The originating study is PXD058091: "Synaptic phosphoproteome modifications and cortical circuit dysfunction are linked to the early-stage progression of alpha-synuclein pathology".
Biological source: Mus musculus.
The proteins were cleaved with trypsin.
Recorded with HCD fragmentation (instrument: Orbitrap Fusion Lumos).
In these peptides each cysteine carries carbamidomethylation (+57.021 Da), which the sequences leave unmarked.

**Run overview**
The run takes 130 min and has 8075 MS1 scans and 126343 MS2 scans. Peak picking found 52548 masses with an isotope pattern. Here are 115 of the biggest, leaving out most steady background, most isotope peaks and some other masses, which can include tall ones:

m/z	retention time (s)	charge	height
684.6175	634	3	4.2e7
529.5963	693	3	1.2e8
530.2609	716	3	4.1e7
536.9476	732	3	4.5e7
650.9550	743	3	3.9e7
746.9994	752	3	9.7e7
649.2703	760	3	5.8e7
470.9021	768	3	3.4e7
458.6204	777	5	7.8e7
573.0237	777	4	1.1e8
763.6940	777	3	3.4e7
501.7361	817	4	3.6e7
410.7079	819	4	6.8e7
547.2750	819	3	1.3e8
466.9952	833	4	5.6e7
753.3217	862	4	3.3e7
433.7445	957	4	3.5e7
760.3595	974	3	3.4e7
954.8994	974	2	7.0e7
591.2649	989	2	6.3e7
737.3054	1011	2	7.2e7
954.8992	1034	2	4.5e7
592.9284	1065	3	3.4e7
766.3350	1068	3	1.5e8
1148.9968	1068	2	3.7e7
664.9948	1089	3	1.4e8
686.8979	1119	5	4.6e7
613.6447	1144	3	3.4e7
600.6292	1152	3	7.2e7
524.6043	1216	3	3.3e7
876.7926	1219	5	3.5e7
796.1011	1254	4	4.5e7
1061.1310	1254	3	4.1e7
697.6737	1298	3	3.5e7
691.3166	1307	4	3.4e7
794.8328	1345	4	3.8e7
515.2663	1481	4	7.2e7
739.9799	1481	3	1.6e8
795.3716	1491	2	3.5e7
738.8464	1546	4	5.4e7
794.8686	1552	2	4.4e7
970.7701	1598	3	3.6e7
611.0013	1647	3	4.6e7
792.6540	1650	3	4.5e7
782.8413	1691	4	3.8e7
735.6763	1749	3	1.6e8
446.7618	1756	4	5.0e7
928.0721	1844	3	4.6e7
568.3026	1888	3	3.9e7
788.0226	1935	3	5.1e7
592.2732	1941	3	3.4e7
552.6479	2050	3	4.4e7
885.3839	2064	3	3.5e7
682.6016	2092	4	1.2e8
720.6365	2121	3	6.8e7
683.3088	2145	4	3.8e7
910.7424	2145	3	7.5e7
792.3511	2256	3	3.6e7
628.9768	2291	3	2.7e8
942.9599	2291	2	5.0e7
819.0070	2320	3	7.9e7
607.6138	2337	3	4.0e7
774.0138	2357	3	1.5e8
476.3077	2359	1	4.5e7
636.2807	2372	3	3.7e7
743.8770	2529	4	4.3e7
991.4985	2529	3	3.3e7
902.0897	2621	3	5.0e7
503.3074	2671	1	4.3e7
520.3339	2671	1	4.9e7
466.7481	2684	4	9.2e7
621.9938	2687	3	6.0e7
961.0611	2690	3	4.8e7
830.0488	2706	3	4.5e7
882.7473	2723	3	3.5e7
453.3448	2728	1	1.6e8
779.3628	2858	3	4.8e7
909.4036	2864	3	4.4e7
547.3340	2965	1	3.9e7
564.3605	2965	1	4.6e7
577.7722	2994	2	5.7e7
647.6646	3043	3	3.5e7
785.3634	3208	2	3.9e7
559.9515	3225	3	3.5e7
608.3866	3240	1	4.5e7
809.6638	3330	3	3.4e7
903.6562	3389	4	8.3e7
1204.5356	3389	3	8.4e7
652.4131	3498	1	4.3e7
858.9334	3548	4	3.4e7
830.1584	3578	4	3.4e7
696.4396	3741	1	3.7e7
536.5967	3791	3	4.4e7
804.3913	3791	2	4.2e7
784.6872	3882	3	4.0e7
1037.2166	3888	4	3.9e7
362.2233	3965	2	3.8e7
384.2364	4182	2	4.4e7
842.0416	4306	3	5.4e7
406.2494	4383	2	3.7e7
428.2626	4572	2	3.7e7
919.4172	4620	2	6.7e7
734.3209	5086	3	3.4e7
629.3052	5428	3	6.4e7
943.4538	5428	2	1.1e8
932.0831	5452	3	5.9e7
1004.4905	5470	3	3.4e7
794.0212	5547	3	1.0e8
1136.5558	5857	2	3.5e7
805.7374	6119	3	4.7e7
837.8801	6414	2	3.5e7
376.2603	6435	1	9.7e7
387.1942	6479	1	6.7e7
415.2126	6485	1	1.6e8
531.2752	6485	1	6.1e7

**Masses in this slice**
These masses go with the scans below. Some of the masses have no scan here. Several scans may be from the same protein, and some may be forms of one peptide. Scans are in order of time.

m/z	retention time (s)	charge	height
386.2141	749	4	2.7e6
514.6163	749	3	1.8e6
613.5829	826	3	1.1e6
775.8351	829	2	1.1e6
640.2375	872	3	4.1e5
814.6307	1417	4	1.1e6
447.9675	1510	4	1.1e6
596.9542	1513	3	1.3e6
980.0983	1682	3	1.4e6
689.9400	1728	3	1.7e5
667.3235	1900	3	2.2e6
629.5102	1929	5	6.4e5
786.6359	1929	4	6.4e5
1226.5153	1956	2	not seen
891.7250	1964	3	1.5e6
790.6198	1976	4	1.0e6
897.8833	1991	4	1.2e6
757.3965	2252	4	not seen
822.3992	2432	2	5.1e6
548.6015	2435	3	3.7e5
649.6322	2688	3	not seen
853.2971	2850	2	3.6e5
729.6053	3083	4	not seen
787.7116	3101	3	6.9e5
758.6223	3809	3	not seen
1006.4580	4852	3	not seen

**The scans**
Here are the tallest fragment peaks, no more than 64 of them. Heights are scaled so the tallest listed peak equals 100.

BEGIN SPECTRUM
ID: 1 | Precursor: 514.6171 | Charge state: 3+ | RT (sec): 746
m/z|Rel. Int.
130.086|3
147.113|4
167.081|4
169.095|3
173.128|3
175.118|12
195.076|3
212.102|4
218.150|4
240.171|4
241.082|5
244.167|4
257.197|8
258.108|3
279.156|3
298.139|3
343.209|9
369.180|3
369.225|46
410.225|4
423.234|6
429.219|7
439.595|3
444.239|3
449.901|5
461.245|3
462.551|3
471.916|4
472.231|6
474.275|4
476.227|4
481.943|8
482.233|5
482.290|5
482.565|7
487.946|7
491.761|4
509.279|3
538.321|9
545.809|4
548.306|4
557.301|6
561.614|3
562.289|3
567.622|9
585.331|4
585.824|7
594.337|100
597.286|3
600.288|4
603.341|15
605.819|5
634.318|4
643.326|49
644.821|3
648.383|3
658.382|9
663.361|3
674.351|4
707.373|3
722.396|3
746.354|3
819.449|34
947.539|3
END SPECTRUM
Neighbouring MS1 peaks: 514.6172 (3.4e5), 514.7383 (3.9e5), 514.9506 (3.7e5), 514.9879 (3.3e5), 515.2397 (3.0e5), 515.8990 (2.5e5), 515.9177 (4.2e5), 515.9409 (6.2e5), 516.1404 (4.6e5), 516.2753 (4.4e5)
Peak identities: y1+ 175.118, y3+ 369.225, y6+ 746.354, y11++ 643.326, y11+++ 429.219, y12++ 707.373, y12+++ 471.916, b2+ 257.197, y6-H3PO4+ 648.383, y10-H3PO4++ 545.809, y11-H3PO4++ 594.337, y11-H2O++ 634.318, y12-H3PO4++ 658.382, b2-NH3+ 240.171, b10-H3PO4++ 538.321, internal PN 212.102
Sequence: KKPNATRPVT(+79.97)PPR
Match probability: 0.98

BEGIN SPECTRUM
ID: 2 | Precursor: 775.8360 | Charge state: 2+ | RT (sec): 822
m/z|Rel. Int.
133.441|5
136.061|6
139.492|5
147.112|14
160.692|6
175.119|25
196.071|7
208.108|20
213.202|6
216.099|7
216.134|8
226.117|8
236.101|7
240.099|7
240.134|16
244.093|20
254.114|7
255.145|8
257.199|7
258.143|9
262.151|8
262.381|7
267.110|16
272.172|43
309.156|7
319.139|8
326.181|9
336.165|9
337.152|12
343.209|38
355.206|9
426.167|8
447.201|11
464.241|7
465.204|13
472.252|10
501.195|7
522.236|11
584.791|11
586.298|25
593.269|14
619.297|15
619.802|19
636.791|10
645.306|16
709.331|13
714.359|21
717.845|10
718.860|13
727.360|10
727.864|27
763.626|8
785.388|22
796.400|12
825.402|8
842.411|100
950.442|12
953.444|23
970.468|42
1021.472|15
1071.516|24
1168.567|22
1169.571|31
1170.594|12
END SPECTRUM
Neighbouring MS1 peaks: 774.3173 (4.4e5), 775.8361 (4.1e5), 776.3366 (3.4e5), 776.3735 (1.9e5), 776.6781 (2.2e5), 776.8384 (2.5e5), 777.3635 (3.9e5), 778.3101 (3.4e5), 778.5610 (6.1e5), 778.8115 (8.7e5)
Peak identities: y1+ 175.119, y2+ 272.172, y3+ 343.209, y4+ 472.252, y5+ 586.298, y6+ 714.359, y7+ 785.388, y8+ 842.411, y9+ 970.468, y10+ 1071.516, y11+ 1168.567, y11++ 584.791, b3+ 216.099, y2-NH3+ 255.145, y3-NH3+ 326.181, y9-NH3+ 953.444, y12-H3PO4++ 619.297, internal NE 244.093, y12-H3PO4++ iso1 619.802, y11+ iso1 1169.571
Sequence: AGSS(+79.97)PTQGAQNEAPR
Match probability: 0.98

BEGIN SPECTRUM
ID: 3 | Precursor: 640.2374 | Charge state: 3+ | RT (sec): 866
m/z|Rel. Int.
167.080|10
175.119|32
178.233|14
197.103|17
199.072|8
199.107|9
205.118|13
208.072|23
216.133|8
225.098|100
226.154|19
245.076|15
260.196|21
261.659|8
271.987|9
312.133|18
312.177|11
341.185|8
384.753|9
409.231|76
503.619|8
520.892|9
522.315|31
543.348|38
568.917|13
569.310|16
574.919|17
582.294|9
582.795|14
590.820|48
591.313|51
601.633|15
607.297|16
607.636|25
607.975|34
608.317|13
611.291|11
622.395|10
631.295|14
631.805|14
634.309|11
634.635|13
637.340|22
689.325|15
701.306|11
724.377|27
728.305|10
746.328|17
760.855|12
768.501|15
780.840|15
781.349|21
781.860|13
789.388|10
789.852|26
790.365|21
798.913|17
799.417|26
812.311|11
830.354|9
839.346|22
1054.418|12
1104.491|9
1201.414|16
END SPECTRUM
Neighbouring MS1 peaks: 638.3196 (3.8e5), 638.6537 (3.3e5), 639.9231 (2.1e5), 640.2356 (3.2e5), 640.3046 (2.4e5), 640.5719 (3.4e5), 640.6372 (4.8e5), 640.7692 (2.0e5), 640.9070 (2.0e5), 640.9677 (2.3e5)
Peak identities: y1+ 175.119, y2+ 312.177, y3+ 409.231, y3++ 205.118, y4+ 522.315, y4++ 261.659, y5+ 637.340, y6+ 724.377
Sequence: GS(+79.97)S(+79.97)DGRGSDSESDLPHR
Match probability: 0.25
Lower-ranked matches: GSS(+79.97)DGRGS(+79.97)DSESDLPHR, probability 0.20; GS(+79.97)SDGRGS(+79.97)DSESDLPHR, probability 0.15; GSS(+79.97)DGRGSDS(+79.97)ESDLPHR, probability 0.15
The doubt is over which residue is modified.

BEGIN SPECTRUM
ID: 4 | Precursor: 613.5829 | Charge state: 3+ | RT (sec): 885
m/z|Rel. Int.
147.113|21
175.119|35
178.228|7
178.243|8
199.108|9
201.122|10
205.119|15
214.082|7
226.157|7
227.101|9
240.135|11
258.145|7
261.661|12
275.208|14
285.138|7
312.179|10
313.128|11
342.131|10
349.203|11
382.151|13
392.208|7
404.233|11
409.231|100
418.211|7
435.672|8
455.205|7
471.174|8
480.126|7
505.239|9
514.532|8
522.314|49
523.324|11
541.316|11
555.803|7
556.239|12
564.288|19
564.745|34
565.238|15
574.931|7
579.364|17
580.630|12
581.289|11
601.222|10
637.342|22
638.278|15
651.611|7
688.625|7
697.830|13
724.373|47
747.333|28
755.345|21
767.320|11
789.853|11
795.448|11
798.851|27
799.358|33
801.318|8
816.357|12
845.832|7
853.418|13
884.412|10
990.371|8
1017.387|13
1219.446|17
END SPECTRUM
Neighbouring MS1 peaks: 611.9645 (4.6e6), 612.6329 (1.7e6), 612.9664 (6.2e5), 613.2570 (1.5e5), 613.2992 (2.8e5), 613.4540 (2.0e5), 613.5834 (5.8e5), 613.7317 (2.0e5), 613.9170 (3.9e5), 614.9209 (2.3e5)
Peak identities: y1+ 175.119, y2+ 312.179, y3+ 409.231, y3++ 205.119, y4+ 522.314, y4++ 261.661, y5+ 637.342, y6+ 724.373, y7+ 853.418, y3-NH3+ 392.208, y7-H2O++ 418.211, y13-H3PO4++ 697.830, y14-H3PO4++ 755.345, y15-H3PO4++ 798.851, b3-H2O+ 214.082, b9-H3PO4+ 801.318, b11-H3PO4+ 1017.387, b13-H3PO4+ 1219.446, y15-H3PO4++ iso1 799.358
Sequence: GSSDGRGS(+79.97)DSESDLPHR
Match probability: 0.70
Lower-ranked matches: GSSDGRGSDS(+79.97)ESDLPHR, probability 0.25
The doubt is over which residue is modified.

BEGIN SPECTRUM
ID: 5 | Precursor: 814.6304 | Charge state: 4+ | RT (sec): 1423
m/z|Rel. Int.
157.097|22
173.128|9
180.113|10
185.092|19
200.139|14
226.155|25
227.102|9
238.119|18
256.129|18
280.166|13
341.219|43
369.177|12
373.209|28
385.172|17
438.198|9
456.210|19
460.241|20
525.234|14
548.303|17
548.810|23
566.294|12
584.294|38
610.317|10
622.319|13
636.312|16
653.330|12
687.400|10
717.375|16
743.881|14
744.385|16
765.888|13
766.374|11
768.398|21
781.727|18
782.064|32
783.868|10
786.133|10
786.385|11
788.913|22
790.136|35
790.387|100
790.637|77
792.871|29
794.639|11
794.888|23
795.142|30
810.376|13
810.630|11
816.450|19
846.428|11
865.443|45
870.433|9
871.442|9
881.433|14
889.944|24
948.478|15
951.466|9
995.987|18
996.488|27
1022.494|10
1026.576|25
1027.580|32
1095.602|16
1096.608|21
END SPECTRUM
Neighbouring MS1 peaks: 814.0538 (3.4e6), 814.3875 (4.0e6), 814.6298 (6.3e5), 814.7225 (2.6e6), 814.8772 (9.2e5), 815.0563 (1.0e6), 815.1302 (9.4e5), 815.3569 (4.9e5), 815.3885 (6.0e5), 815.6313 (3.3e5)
Peak identities: y7+ 768.398, y15++ 788.913, y16++ 846.428, y17++ 889.944, y19++ 995.987, y29++++ 792.871, y17-NH3++ 881.433, b11-H3PO4++ 584.294, a2+ 173.128, prec-H3PO4++++ 790.136, prec-NH3++++ 810.376, prec-H3PO4++++ iso1 790.387, prec-H3PO4++++ iso2 790.637, prec-NH3++++ iso1 810.630, y19++ iso1 996.488
Sequence: SLCRPGPSSRS(+79.97)PDSDSVSPGPQRPPPSSQR
Match probability: 0.30
Lower-ranked matches: S(+79.97)LCRPGPSSRSPDSDSVSPGPQRPPPSSQR, probability 0.20
The doubt is over which residue is modified.

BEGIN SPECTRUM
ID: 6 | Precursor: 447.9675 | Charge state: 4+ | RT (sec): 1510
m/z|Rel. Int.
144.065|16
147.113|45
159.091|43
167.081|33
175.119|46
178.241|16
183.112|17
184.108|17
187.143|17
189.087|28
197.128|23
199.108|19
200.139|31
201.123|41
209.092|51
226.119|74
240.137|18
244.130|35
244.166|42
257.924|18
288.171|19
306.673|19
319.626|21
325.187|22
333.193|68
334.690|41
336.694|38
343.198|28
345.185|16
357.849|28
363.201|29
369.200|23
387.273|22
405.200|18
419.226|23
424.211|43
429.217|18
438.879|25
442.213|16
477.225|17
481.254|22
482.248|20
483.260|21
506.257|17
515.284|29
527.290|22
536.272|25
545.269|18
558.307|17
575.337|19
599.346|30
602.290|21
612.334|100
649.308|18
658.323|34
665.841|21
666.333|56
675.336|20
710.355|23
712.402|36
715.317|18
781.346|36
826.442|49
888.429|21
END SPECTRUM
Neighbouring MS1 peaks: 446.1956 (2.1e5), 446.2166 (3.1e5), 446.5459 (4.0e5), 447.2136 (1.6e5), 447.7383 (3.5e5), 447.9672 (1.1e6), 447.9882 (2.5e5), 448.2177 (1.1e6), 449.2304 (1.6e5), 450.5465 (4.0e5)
Peak identities: y1+ 147.113, y2+ 333.193, y4+ 575.337, y4++ 288.171, y5++ 336.694, y8++ 545.269, y9++ 602.290, b2+ 244.130, b3+ 343.198, y4-NH3+ 558.307, y11-NH3++ 715.317, b2-H2O+ 226.119, b3-H2O+ 325.187, imm W 159.091
Sequence: DKVQDNHLS(+79.97)PNKWK
Match probability: 0.99

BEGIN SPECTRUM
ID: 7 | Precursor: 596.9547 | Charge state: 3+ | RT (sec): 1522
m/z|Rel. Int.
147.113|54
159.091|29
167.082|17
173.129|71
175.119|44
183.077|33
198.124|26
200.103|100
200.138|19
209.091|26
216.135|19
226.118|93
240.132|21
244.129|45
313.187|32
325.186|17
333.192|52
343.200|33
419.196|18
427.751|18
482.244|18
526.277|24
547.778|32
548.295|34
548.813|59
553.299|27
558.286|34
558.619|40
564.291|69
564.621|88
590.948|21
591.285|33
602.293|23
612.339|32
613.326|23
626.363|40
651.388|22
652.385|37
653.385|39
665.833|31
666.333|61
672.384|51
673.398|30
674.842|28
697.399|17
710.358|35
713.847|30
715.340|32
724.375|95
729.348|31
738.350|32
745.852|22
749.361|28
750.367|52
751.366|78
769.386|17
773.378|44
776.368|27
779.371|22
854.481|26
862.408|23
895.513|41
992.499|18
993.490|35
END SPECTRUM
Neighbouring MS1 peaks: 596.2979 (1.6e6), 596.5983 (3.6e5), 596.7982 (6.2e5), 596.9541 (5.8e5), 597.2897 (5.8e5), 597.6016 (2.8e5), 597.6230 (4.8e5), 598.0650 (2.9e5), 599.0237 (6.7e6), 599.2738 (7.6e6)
Same neutral mass as scan 6, at another charge and at about the same time. Recurring here: scan 6's b2+, b3+, y1+, y2+ and y9++.
Peak identities: y1+ 147.113, y2+ 333.192, y5+ 672.384, y9++ 602.293, b2+ 244.129, b3+ 343.200, b7++ 419.196, y7-H3PO4+ 854.481, y7-H3PO4++ 427.751, y9-H3PO4++ 553.299, y11-H3PO4++ 674.842, y12-H3PO4++ 724.375, b2-H2O+ 226.118, b3-H2O+ 325.186, a2+ 216.135, prec-H3PO4+++ 564.291, prec-H2O+++ 590.948, prec-NH3+++ 591.285, internal PNKW 526.277, imm W 159.091, prec-H3PO4+++ iso1 564.621
Sequence: DKVQDNHLS(+79.97)PNKWK
Match probability: 0.99

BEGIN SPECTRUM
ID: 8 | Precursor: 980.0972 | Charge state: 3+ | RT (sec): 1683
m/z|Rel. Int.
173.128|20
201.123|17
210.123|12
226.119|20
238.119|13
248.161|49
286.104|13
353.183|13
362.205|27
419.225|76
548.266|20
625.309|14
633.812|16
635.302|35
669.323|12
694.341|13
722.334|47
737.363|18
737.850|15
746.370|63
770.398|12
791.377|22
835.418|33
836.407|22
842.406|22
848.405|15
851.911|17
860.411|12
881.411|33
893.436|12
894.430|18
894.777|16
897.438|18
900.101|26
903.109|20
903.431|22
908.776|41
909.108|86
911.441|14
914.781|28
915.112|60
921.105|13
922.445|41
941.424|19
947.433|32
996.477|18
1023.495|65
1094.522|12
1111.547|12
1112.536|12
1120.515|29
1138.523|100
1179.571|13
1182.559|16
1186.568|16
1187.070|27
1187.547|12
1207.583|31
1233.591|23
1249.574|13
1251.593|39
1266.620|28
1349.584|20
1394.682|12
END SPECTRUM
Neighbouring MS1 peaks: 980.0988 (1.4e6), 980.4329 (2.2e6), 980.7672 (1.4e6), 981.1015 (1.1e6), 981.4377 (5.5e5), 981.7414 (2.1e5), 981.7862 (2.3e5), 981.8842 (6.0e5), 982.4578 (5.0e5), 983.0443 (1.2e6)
Peak identities: y2+ 248.161, y3+ 362.205, y4+ 419.225, y5+ 548.266, y6+ 635.302, y7+ 722.334, y8+ 835.418, y9+ 922.445, y10+ 1023.495, y11+ 1138.523, y12+ 1266.620, y12++ 633.812, y13++ 669.323, y14+ 1394.682, y15++ 746.370, b2+ 201.123, y11-H2O+ 1120.515, y12-NH3+ 1249.574, y12-NH3++ 625.309, y15-H2O++ 737.363, y15-NH3++ 737.850, y18-H3PO4++ 851.911, y24-H3PO4++ 1186.568, b11-H3PO4+ 1111.547, b12-H3PO4+ 1182.559, b13-H3PO4+ 1349.584, a2+ 173.128, prec-H3PO4+++ 947.433, internal PGA 226.119, y24-H3PO4++ iso1 1187.070
Sequence: LSTS(+79.97)PATRDEAAS(+79.97)PGAKDTSLSSEGNTK
Match probability: 0.80
Lower-ranked matches: LST(+79.97)SPATRDEAAS(+79.97)PGAKDTSLSSEGNTK, probability 0.10
The doubt is over which residue is modified.

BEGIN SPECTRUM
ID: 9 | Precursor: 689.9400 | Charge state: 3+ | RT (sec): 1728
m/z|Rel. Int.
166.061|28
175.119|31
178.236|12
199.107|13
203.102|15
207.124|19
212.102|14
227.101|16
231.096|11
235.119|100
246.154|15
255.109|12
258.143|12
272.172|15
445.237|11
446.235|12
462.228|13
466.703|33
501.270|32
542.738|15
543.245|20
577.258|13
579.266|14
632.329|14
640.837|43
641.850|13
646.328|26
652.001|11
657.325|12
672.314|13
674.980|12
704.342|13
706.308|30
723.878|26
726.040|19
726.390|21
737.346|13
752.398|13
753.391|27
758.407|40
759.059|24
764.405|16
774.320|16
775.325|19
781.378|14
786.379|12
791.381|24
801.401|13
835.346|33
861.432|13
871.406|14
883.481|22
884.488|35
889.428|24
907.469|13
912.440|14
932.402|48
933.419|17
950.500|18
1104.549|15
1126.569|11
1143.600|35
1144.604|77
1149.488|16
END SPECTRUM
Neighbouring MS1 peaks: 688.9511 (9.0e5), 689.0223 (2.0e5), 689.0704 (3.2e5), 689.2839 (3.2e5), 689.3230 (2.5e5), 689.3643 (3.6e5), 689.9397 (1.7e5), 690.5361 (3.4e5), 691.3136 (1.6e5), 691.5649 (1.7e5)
Peak identities: y1+ 175.119, y2+ 246.154, y4+ 462.228, y5+ 577.258, y6+ 706.308, y7+ 835.346, y8+ 932.402, y8++ 466.703
Sequence: LKAS(+79.97)SCES(+79.97)IPEEDSEAR
Match probability: 0.40
Lower-ranked matches: LKASS(+79.97)CES(+79.97)IPEEDSEAR, probability 0.35; LKAS(+79.97)S(+79.97)CESIPEEDSEAR, probability 0.15
The doubt is over which residue is modified.

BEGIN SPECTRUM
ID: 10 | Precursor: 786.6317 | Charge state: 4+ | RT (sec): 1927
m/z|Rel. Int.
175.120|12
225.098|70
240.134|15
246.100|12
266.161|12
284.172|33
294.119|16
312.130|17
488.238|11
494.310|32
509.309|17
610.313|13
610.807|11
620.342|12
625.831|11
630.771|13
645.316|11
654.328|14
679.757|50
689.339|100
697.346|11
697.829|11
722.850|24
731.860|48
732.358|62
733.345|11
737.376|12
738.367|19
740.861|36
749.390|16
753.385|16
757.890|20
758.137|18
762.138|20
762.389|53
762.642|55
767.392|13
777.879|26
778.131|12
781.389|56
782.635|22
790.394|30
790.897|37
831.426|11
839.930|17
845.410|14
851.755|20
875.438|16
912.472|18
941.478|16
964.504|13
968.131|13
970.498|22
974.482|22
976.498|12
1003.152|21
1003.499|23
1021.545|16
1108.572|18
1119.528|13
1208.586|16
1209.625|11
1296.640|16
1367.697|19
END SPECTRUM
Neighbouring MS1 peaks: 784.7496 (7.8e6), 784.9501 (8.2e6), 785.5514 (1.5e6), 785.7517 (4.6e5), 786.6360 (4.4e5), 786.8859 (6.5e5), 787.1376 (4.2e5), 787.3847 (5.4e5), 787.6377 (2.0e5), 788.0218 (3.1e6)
Peak identities: y2+ 284.172, y4+ 494.310, y8++ 488.238, y10+ 1119.528, y13++ 697.829, y14++ 733.345, b2+ 225.098, b3+ 312.130, b13++ 610.313, b15++ 697.346, b16++ 740.861, b17++ 790.394, b18++ 839.930, b19++ 875.438, y2-H2O+ 266.161, y7-H3PO4+ 749.390, y10-H3PO4+ 1021.545, y11-H3PO4+ 1108.572, y12-H3PO4+ 1209.625, y13-H3PO4+ 1296.640, y14-H3PO4+ 1367.697, b3-H2O+ 294.119, b14-NH3++ 645.316, b16-H2O++ 731.860, b16-NH3++ 732.358, b17-H2O++ 781.389, b18-NH3++ 831.426, prec-H3PO4++++ 762.138, prec-H3PO4++++ iso1 762.389, prec-H3PO4++++ iso2 762.642, b17++ iso1 790.897
Sequence: HSSPVGRPSVGSASSSVVASTSGSKEGS(+79.97)PLHK
Match probability: 0.90
Lower-ranked matches: HSSPVGRPSVGSASSSVVASTSGS(+79.97)KEGSPLHK, probability 0.05
The doubt is over which residue is modified.

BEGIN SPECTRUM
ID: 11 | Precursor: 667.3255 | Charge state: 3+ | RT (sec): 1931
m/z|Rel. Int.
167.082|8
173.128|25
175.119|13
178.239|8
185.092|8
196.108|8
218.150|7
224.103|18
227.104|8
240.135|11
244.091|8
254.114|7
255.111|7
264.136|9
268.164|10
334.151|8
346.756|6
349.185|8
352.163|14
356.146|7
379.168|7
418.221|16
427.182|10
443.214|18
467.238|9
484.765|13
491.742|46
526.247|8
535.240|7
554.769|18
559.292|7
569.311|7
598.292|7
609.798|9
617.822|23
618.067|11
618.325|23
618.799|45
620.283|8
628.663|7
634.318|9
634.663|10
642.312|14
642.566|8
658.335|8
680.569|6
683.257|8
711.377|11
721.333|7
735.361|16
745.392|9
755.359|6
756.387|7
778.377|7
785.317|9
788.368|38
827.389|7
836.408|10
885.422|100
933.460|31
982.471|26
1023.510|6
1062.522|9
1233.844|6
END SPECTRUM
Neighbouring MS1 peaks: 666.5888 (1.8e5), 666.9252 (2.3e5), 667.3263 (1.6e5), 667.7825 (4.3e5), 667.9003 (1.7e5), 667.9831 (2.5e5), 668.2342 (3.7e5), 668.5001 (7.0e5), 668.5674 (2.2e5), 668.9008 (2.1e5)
Peak identities: y1+ 175.119, y3+ 349.185, y5+ 535.240, y7+ 735.361, y8+ 836.408, y9+ 933.460, y9++ 467.238, y10+ 1062.522, b6-H3PO4+ 598.292, b7-H3PO4+ 711.377, b9-H3PO4++ 484.765, a2+ 173.128, prec-H3PO4+++ 634.318
Sequence: LSRGDS(+79.97)LKEPTSIADSSR with an M+1 precursor
Match probability: 0.60
Lower-ranked matches: LS(+79.97)RGDSLKEPTSIADSSR with an M+1 precursor, probability 0.40
The doubt is over which residue is modified.

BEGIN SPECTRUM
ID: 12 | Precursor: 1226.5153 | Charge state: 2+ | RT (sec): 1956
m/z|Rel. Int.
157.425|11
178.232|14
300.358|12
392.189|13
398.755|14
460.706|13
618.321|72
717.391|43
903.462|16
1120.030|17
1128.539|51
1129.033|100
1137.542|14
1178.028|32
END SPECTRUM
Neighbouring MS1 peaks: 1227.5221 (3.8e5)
Peak identities: y6+ 618.321, y7+ 717.391, y9+ 903.462
Sequence: KVLS(+79.97)DS(+79.97)EEEEKDADVPGTSTR
Match probability: 0.60

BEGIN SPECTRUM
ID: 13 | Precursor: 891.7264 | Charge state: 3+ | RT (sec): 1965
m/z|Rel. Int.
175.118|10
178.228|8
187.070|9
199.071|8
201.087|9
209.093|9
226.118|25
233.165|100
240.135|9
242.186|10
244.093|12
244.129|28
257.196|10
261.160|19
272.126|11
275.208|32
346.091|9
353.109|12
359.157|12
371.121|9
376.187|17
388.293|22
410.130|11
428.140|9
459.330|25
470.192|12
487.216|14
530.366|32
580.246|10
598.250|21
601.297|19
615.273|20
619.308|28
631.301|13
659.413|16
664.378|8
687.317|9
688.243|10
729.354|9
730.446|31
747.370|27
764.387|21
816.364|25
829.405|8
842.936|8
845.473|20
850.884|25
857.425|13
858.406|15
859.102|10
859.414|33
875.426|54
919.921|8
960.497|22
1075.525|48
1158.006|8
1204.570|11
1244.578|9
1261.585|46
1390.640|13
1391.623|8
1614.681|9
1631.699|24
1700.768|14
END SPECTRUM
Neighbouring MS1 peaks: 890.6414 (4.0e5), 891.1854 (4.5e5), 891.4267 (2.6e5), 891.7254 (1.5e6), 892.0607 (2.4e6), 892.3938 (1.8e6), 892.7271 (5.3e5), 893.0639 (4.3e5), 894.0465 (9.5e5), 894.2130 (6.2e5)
Peak identities: y2+ 275.208, y3+ 388.293, y4+ 459.330, y5+ 530.366, y6+ 659.413, y7+ 730.446, y8+ 845.473, y9+ 960.497, y10+ 1075.525, y11+ 1204.570, y12+ 1261.585, y12++ 631.301, y13+ 1390.640, b2+ 261.160, b3+ 376.187, b5+ 619.308, b6+ 747.370, b7+ 875.426, y2-H2O+ 257.196, y12-NH3+ 1244.578, y17-H3PO4+ 1700.768, y17-H3PO4++ 850.884, y22-H3PO4++ 1158.006, b4-NH3++ 244.129, b5-H2O+ 601.297, b6-H2O+ 729.354, b7-H2O+ 857.425, b7-NH3+ 858.406, a2+ 233.165, internal EG 187.070, internal AE 201.087, internal QP 226.118, internal LK 242.186, internal DQ 244.093, internal AEA 272.126, internal DKD 359.157, internal DKDQ 487.216
Sequence: FIDKDQQPS(+79.97)GSEGEDDDAEAALKK
Match probability: 0.55
Lower-ranked matches: FIDKDQQPSGS(+79.97)EGEDDDAEAALKK, probability 0.45
The doubt is over which residue is modified.

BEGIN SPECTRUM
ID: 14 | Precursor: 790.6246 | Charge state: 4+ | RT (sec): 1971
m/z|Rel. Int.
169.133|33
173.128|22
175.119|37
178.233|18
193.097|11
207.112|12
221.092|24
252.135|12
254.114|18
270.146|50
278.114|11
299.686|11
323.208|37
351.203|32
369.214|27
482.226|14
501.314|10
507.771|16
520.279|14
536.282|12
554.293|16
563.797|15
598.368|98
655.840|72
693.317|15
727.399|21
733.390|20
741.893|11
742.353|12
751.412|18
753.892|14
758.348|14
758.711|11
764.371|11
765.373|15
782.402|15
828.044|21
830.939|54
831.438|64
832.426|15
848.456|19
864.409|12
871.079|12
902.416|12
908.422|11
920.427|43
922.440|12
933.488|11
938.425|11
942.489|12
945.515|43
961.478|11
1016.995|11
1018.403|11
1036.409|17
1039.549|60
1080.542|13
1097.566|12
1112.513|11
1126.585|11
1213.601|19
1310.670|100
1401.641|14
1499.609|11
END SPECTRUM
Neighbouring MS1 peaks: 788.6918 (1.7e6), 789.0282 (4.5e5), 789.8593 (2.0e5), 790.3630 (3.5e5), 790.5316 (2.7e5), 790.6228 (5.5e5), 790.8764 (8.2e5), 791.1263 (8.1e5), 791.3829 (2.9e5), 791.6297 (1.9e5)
Peak identities: y1+ 175.119, y4+ 501.314, y5+ 598.368, y5++ 299.686, y6+ 727.399, y8+ 942.489, y9+ 1039.549, y9++ 520.279, y10+ 1126.585, y10++ 563.797, y11+ 1213.601, y12+ 1310.670, y12++ 655.840, y14++ 753.892, y15++ 782.402, y16++ 830.939, y16+++ 554.293, y28+++ 961.478, b2+ 221.092, b3+ 278.114, b8+ 764.371, b10+ 1018.403, b15+ 1499.609, b10-H3PO4+ 920.427, b15-H3PO4+ 1401.641, a2+ 193.097, internal PGP 252.135, internal PAT 270.146, internal PGPV 351.203, internal PPATD 482.226, y16++ iso1 831.438
Sequence: YGGSVGSRSS(+79.97)PPATDPGPVPSSPSQEPPTKR
Match probability: 0.55
Lower-ranked matches: YGGSVGSRS(+79.97)SPPATDPGPVPSSPSQEPPTKR, probability 0.20; YGGS(+79.97)VGSRSSPPATDPGPVPSSPSQEPPTKR, probability 0.10; YGGSVGS(+79.97)RSSPPATDPGPVPSSPSQEPPTKR, probability 0.10
The doubt is over which residue is modified.

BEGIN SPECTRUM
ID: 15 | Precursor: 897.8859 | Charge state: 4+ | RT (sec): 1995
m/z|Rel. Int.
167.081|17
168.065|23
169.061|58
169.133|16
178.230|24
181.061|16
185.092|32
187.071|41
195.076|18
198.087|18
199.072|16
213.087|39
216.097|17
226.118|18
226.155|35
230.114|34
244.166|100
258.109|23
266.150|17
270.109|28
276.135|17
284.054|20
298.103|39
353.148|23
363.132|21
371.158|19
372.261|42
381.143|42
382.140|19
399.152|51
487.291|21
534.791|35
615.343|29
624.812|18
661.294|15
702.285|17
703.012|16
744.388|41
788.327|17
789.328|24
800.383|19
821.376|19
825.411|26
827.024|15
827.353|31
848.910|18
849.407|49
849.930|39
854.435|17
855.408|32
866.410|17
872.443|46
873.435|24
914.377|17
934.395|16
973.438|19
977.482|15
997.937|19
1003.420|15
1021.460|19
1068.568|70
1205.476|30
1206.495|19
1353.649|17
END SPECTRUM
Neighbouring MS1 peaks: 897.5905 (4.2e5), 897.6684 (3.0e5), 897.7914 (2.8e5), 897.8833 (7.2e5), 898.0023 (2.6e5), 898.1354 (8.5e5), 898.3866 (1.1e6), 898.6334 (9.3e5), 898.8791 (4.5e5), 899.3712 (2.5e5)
Peak identities: y2+ 244.166, y3+ 372.261, y4+ 487.291, y5+ 615.343, y6+ 744.388, y7+ 872.443, y9+ 1068.568, y9++ 534.791, y17++ 1021.460, b2+ 187.071, y2-H2O+ 226.155, y7-H2O+ 854.435, y7-NH3+ 855.408, b2-H2O+ 169.061, b3-H2O+ 298.103, b4-H2O+ 399.152
Sequence: EGETQSGTFEHESQSDFQNSQS(+79.97)PVQEQDKPK
Match probability: 0.40
Lower-ranked matches: EGETQSGTFEHESQSDFQNS(+79.97)QSPVQEQDKPK, probability 0.15; EGETQSGTFEHESQS(+79.97)DFQNSQSPVQEQDKPK, probability 0.15; EGETQSGTFEHES(+79.97)QSDFQNSQSPVQEQDKPK, probability 0.10
The doubt is over which residue is modified.

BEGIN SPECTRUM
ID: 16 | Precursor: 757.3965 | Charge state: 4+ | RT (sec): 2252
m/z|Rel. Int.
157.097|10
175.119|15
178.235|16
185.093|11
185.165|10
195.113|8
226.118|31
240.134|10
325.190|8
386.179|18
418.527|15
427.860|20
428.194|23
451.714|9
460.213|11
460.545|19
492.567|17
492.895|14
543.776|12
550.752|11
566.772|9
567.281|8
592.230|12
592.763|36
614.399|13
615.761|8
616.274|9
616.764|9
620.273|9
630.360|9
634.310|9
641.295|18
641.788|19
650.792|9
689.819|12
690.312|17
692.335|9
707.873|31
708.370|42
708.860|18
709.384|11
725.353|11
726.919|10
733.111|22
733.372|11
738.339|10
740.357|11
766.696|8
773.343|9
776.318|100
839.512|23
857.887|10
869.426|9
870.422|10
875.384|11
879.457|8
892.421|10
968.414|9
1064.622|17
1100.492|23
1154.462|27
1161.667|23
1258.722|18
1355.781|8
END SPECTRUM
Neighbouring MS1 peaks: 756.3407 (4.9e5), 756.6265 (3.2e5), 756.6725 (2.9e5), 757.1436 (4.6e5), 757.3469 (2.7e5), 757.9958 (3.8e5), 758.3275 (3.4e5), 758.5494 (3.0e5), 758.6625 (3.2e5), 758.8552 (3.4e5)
Peak identities: y1+ 175.119, y5+ 614.399, y7+ 839.512, y9+ 1064.622, y10+ 1161.667, y11+ 1258.722, y12+ 1355.781, y13++ 726.919, b6+ 708.370, b10++ 592.763, b11++ 641.295, b11+++ 427.860, b12++ 689.819, b12+++ 460.213, b13++ 738.339, b13+++ 492.567, b24+++ 870.422, b8-H3PO4+ 892.421, b10-H3PO4++ 543.776, a2+ 185.165, b11+++ iso1 428.194, b12+++ iso1 460.545
Sequence: VISHDRDS(+79.97)PPPPPPPPPPPQPQPTLKR with an M+2 precursor
Match probability: 0.80
Lower-ranked matches: VIS(+79.97)HDRDSPPPPPPPPPPPQPQPTLKR with an M+2 precursor, probability 0.15
The doubt is over which residue is modified.

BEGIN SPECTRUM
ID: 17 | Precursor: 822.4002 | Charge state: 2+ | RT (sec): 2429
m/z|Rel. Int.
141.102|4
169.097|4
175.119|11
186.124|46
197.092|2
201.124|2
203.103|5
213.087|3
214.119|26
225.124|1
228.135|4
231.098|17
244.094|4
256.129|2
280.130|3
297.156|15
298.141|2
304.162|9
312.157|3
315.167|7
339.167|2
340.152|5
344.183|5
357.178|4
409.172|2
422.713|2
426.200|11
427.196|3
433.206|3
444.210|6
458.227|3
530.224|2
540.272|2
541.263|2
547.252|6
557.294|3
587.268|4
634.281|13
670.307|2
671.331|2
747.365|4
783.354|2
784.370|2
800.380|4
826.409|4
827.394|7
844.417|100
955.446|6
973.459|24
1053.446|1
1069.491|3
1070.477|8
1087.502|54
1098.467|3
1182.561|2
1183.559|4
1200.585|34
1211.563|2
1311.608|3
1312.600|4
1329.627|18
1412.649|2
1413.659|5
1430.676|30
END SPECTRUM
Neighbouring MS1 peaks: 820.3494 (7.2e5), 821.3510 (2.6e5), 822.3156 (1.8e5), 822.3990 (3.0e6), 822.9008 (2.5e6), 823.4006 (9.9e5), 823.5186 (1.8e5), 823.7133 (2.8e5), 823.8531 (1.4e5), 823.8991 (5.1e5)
Peak identities: y1+ 175.119, y2+ 304.162, y3+ 433.206, y4+ 547.252, y5+ 634.281, y6+ 747.365, y7+ 844.417, y7++ 422.713, y8+ 973.459, y9+ 1087.502, y10+ 1200.585, y11+ 1329.627, y12+ 1430.676, b2+ 214.119, b3+ 315.167, b4+ 444.210, b5+ 557.294, b6+ 671.331, b7+ 800.380, y4-NH3+ 530.224, y7-H2O+ 826.409, y7-NH3+ 827.394, y8-H2O+ 955.446, y9-H2O+ 1069.491, y9-NH3+ 1070.477, y10-NH3+ 1183.559, y11-H2O+ 1311.608, y11-NH3+ 1312.600, y12-NH3+ 1413.659, b2-NH3+ 197.092, b3-H2O+ 297.156, b3-NH3+ 298.141, b4-H2O+ 426.200, b5-NH3+ 540.272, b7-NH3+ 783.354, a2+ 186.124, internal VT 201.124, internal TE-CO 203.103, internal TE-H2O 213.087, internal LN 228.135, internal TE 231.098, internal NE 244.094, internal ELN-H2O 339.167, internal TEL 344.183, internal ELN 357.178, internal TELN 458.227, internal PLSNE 541.263, internal PLSNEE 670.307
Sequence: NVTELNEPLSNEER
Match probability: 0.99

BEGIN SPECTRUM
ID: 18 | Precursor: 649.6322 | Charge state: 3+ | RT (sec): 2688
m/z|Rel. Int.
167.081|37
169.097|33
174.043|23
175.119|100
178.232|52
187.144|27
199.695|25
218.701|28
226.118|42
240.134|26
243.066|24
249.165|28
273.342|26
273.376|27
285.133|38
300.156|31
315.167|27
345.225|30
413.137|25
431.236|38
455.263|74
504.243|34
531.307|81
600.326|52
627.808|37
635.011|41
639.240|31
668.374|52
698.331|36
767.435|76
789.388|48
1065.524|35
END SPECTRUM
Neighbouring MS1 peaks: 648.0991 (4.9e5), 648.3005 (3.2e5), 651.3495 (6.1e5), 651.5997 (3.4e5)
Peak identities: -
Sequence: no reliable match

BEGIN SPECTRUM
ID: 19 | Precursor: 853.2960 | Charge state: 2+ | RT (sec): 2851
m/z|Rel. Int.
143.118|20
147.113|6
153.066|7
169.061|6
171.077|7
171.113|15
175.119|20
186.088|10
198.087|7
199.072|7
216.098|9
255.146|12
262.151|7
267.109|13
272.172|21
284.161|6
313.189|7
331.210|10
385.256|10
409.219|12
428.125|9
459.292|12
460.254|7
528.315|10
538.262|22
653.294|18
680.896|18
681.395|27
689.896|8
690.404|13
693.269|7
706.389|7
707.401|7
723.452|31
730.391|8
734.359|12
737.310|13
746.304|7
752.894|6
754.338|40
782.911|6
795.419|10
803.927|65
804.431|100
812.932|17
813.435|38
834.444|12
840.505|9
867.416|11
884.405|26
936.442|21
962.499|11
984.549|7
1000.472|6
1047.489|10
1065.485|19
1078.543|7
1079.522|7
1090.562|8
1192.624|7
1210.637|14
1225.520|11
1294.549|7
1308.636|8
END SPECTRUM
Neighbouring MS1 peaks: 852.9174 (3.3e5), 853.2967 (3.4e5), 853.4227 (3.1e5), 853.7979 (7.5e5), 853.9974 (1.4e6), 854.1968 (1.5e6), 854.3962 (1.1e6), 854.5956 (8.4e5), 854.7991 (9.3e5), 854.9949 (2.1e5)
Peak identities: y1+ 175.119, y2+ 262.151, y3+ 409.219, y4+ 538.262, y5+ 653.294, y6+ 754.338, y7+ 867.416, b2+ 216.098, y6-NH3+ 737.310, y8-H3PO4+ 936.442, y9-H3PO4+ 1065.485, y10-H3PO4+ 1225.520, b2-H2O+ 198.087, b2-NH3+ 199.072
Sequence: QSS(+79.97)CES(+79.97)ITDEFSR
Match probability: 0.95

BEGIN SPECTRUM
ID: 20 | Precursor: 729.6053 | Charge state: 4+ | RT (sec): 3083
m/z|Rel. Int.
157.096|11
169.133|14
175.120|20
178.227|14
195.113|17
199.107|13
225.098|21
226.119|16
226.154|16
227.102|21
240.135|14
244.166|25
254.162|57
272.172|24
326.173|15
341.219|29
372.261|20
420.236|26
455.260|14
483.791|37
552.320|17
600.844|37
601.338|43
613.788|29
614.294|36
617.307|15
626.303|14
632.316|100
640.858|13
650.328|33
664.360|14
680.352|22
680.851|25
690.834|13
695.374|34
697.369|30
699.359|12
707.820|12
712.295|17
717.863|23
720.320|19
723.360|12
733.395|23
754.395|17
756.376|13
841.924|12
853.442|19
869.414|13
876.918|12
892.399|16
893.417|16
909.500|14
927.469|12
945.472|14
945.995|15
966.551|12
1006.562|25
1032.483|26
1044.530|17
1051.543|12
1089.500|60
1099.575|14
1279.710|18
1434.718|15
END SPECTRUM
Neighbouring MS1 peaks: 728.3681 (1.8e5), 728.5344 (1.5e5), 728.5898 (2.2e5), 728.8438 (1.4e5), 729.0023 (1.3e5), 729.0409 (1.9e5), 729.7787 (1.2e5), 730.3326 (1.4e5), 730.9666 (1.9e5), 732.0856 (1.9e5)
Peak identities: y1+ 175.120, y8+ 909.500, y8++ 455.260, y9+ 1006.562, y10++ 552.320, y11++ 600.844, b9-H3PO4+ 927.469
Sequence: S(+79.97)KGSLEITESQSADAEPPPPPKPDLSR with an M+2 precursor
Match probability: 0.30
Lower-ranked matches: SKGS(+79.97)LEITESQSADAEPPPPPKPDLSR with an M+2 precursor, probability 0.10; SKGSLEITESQS(+79.97)ADAEPPPPPKPDLSR with an M+2 precursor, probability 0.05
The doubt is over which residue is modified.

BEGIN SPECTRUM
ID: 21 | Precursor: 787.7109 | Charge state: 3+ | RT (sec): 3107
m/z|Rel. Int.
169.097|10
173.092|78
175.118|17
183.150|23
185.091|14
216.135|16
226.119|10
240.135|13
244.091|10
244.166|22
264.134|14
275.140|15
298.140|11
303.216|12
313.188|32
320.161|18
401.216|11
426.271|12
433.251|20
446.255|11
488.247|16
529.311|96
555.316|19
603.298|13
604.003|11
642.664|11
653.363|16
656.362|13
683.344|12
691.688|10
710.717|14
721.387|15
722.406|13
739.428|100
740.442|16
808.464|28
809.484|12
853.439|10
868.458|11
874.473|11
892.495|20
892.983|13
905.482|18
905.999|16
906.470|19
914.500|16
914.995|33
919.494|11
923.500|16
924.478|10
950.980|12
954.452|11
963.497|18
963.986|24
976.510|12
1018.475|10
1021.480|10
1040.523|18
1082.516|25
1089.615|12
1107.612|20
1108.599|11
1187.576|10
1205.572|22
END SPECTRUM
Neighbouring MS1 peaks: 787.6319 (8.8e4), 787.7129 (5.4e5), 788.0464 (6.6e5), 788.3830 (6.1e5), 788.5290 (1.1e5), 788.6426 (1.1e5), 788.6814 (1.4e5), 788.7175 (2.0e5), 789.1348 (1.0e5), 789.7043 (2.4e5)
Peak identities: y2+ 303.216, y4+ 529.311, y10+ 1205.572, y10++ 603.298, y17++ 1021.480, b2+ 173.092, b3+ 320.161, b8+ 874.473, y5-NH3++ 313.188, y6-NH3+ 722.406, y7-H3PO4+ 808.464, y10-H3PO4+ 1107.612, y10-H2O+ 1187.576, internal PSKL 426.271, internal PSKLE 555.316, internal PSKLET 656.362
Sequence: TAFPSKLETT(+79.97)PTTS(+79.97)PLPERK
Match probability: 0.75
Lower-ranked matches: TAFPSKLET(+79.97)TPTTS(+79.97)PLPERK, probability 0.10
The doubt is over which residue is modified.

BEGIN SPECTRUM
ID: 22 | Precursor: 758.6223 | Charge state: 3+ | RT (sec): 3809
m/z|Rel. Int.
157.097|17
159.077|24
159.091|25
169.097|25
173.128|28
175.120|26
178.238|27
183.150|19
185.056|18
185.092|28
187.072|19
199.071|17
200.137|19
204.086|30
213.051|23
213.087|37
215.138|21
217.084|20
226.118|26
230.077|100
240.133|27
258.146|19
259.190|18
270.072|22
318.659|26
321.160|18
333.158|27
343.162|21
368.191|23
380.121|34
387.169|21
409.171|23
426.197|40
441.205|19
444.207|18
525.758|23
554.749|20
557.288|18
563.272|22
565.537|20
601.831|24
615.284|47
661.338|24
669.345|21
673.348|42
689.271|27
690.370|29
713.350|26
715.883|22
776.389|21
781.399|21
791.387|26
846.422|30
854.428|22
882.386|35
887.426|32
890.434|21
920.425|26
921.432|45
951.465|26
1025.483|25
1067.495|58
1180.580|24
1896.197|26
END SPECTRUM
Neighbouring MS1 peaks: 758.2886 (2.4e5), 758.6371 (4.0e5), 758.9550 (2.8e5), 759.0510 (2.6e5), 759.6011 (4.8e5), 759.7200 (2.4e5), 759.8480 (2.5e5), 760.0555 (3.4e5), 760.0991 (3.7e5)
Peak identities: b2+ 230.077, b3+ 343.162, b4+ 444.207, b5+ 557.288, b2-NH3+ 213.051, b4-H2O+ 426.197, imm W 159.091
Sequence: DNLTLWTS(+79.97)DQQDDDGGEGNN
Match probability: 0.30
Lower-ranked matches: DNLTLWT(+79.97)SDQQDDDGGEGNN, probability 0.30
The doubt is over which residue is modified.

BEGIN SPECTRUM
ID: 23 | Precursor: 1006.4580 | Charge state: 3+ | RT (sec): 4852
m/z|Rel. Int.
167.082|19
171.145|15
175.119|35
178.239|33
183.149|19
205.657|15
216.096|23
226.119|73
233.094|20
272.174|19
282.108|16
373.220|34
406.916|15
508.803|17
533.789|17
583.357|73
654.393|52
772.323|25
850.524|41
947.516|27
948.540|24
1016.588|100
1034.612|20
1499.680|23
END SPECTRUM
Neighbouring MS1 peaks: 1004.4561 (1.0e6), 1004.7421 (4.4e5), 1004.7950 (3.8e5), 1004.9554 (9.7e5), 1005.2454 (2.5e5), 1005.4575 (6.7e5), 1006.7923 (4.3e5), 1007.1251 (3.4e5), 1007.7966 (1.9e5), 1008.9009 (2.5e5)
Peak identities: y1+ 175.119, y3+ 373.220, y5+ 583.357, y6+ 654.393, b7+ 772.323, y10-H3PO4+ 1016.588, y10-H3PO4++ 508.803, a2+ 233.094, internal QS 216.096, internal PQ 226.119
Sequence: EMAPQSQPQEELEMGSMPS(+79.97)PVAPLPTR
Match probability: 0.90

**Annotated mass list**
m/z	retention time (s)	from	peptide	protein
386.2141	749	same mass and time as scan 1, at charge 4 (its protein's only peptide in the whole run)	KKPNATRPVT(+79.97)PPR	Ppp1cc (rests on one peptide)
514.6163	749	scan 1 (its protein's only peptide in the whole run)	KKPNATRPVT(+79.97)PPR	Ppp1cc (rests on one peptide)
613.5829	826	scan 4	GSSDGRGS(+79.97)DSESDLPHR (site uncertain)	Limch1
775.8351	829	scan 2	AGSS(+79.97)PTQGAQNEAPR	Tcf20
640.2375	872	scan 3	GS(+79.97)S(+79.97)DGRGSDSESDLPHR (only a guess)	Limch1, if the peptide is right
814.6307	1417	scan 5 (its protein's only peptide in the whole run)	SLCRPGPSSRS(+79.97)PDSDSVSPGPQRPPPSSQR (only a guess)	Zfr2, if the peptide is right (rests on one peptide)
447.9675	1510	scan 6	DKVQDNHLS(+79.97)PNKWK	Kcnb1
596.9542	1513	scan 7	DKVQDNHLS(+79.97)PNKWK	Kcnb1
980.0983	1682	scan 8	LSTS(+79.97)PATRDEAAS(+79.97)PGAKDTSLSSEGNTK (site uncertain)	Tcf20
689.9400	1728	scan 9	LKAS(+79.97)SCES(+79.97)IPEEDSEAR (site uncertain)	Sphkap
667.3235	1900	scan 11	LSRGDS(+79.97)LKEPTSIADSSR with an M+1 precursor (site uncertain)	Zdhhc5
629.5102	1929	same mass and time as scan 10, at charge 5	HSSPVGRPSVGSASSSVVASTSGSKEGS(+79.97)PLHK (site uncertain)	Clip2
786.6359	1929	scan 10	HSSPVGRPSVGSASSSVVASTSGSKEGS(+79.97)PLHK (site uncertain)	Clip2
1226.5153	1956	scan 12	KVLS(+79.97)DS(+79.97)EEEEKDADVPGTSTR (uncertain)	Phip, if the peptide is right
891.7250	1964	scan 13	FIDKDQQPS(+79.97)GSEGEDDDAEAALKK (site uncertain)	Thumpd1
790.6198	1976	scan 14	YGGSVGSRSS(+79.97)PPATDPGPVPSSPSQEPPTKR (site uncertain)	Ubxn1
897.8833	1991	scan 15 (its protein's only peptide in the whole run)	EGETQSGTFEHESQSDFQNSQS(+79.97)PVQEQDKPK (only a guess)	Rbm6, if the peptide is right (rests on one peptide)
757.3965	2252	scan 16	VISHDRDS(+79.97)PPPPPPPPPPPQPQPTLKR with an M+2 precursor (site uncertain)	Virma
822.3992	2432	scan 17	NVTELNEPLSNEER	Ywhag
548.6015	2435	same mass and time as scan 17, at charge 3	NVTELNEPLSNEER	Ywhag
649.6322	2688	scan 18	unknown	-
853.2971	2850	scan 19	QSS(+79.97)CES(+79.97)ITDEFSR	Sphkap
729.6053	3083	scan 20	S(+79.97)KGSLEITESQSADAEPPPPPKPDLSR with an M+2 precursor (only a guess)	Zdhhc5, if the peptide is right
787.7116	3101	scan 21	TAFPSKLETT(+79.97)PTTS(+79.97)PLPERK (site uncertain)	Lrrc7
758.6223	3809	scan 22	DNLTLWTS(+79.97)DQQDDDGGEGNN (only a guess)	Ywhag, if the peptide is right
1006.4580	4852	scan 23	EMAPQSQPQEELEMGSMPS(+79.97)PVAPLPTR	Kcnb1

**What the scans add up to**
- Scans 2 and 8: 2 peptides of Transcription factor 20 (Tcf20, Q9EPQ8). These scans cover residues 585-627 of its 1987 residues.
- Scans 6, 7 and 23: 2 peptides of Potassium voltage-gated channel subfamily B member 1 (Kcnb1, Q03717). These scans cover residues 476-489 and 549-575 of its 857 residues.
- Scans 9 and 19: 2 peptides of A-kinase anchor protein SPHKAP (Sphkap, Q6NSW3). These scans cover residues 1063-1079 and 1104-1116 of its 1687 residues.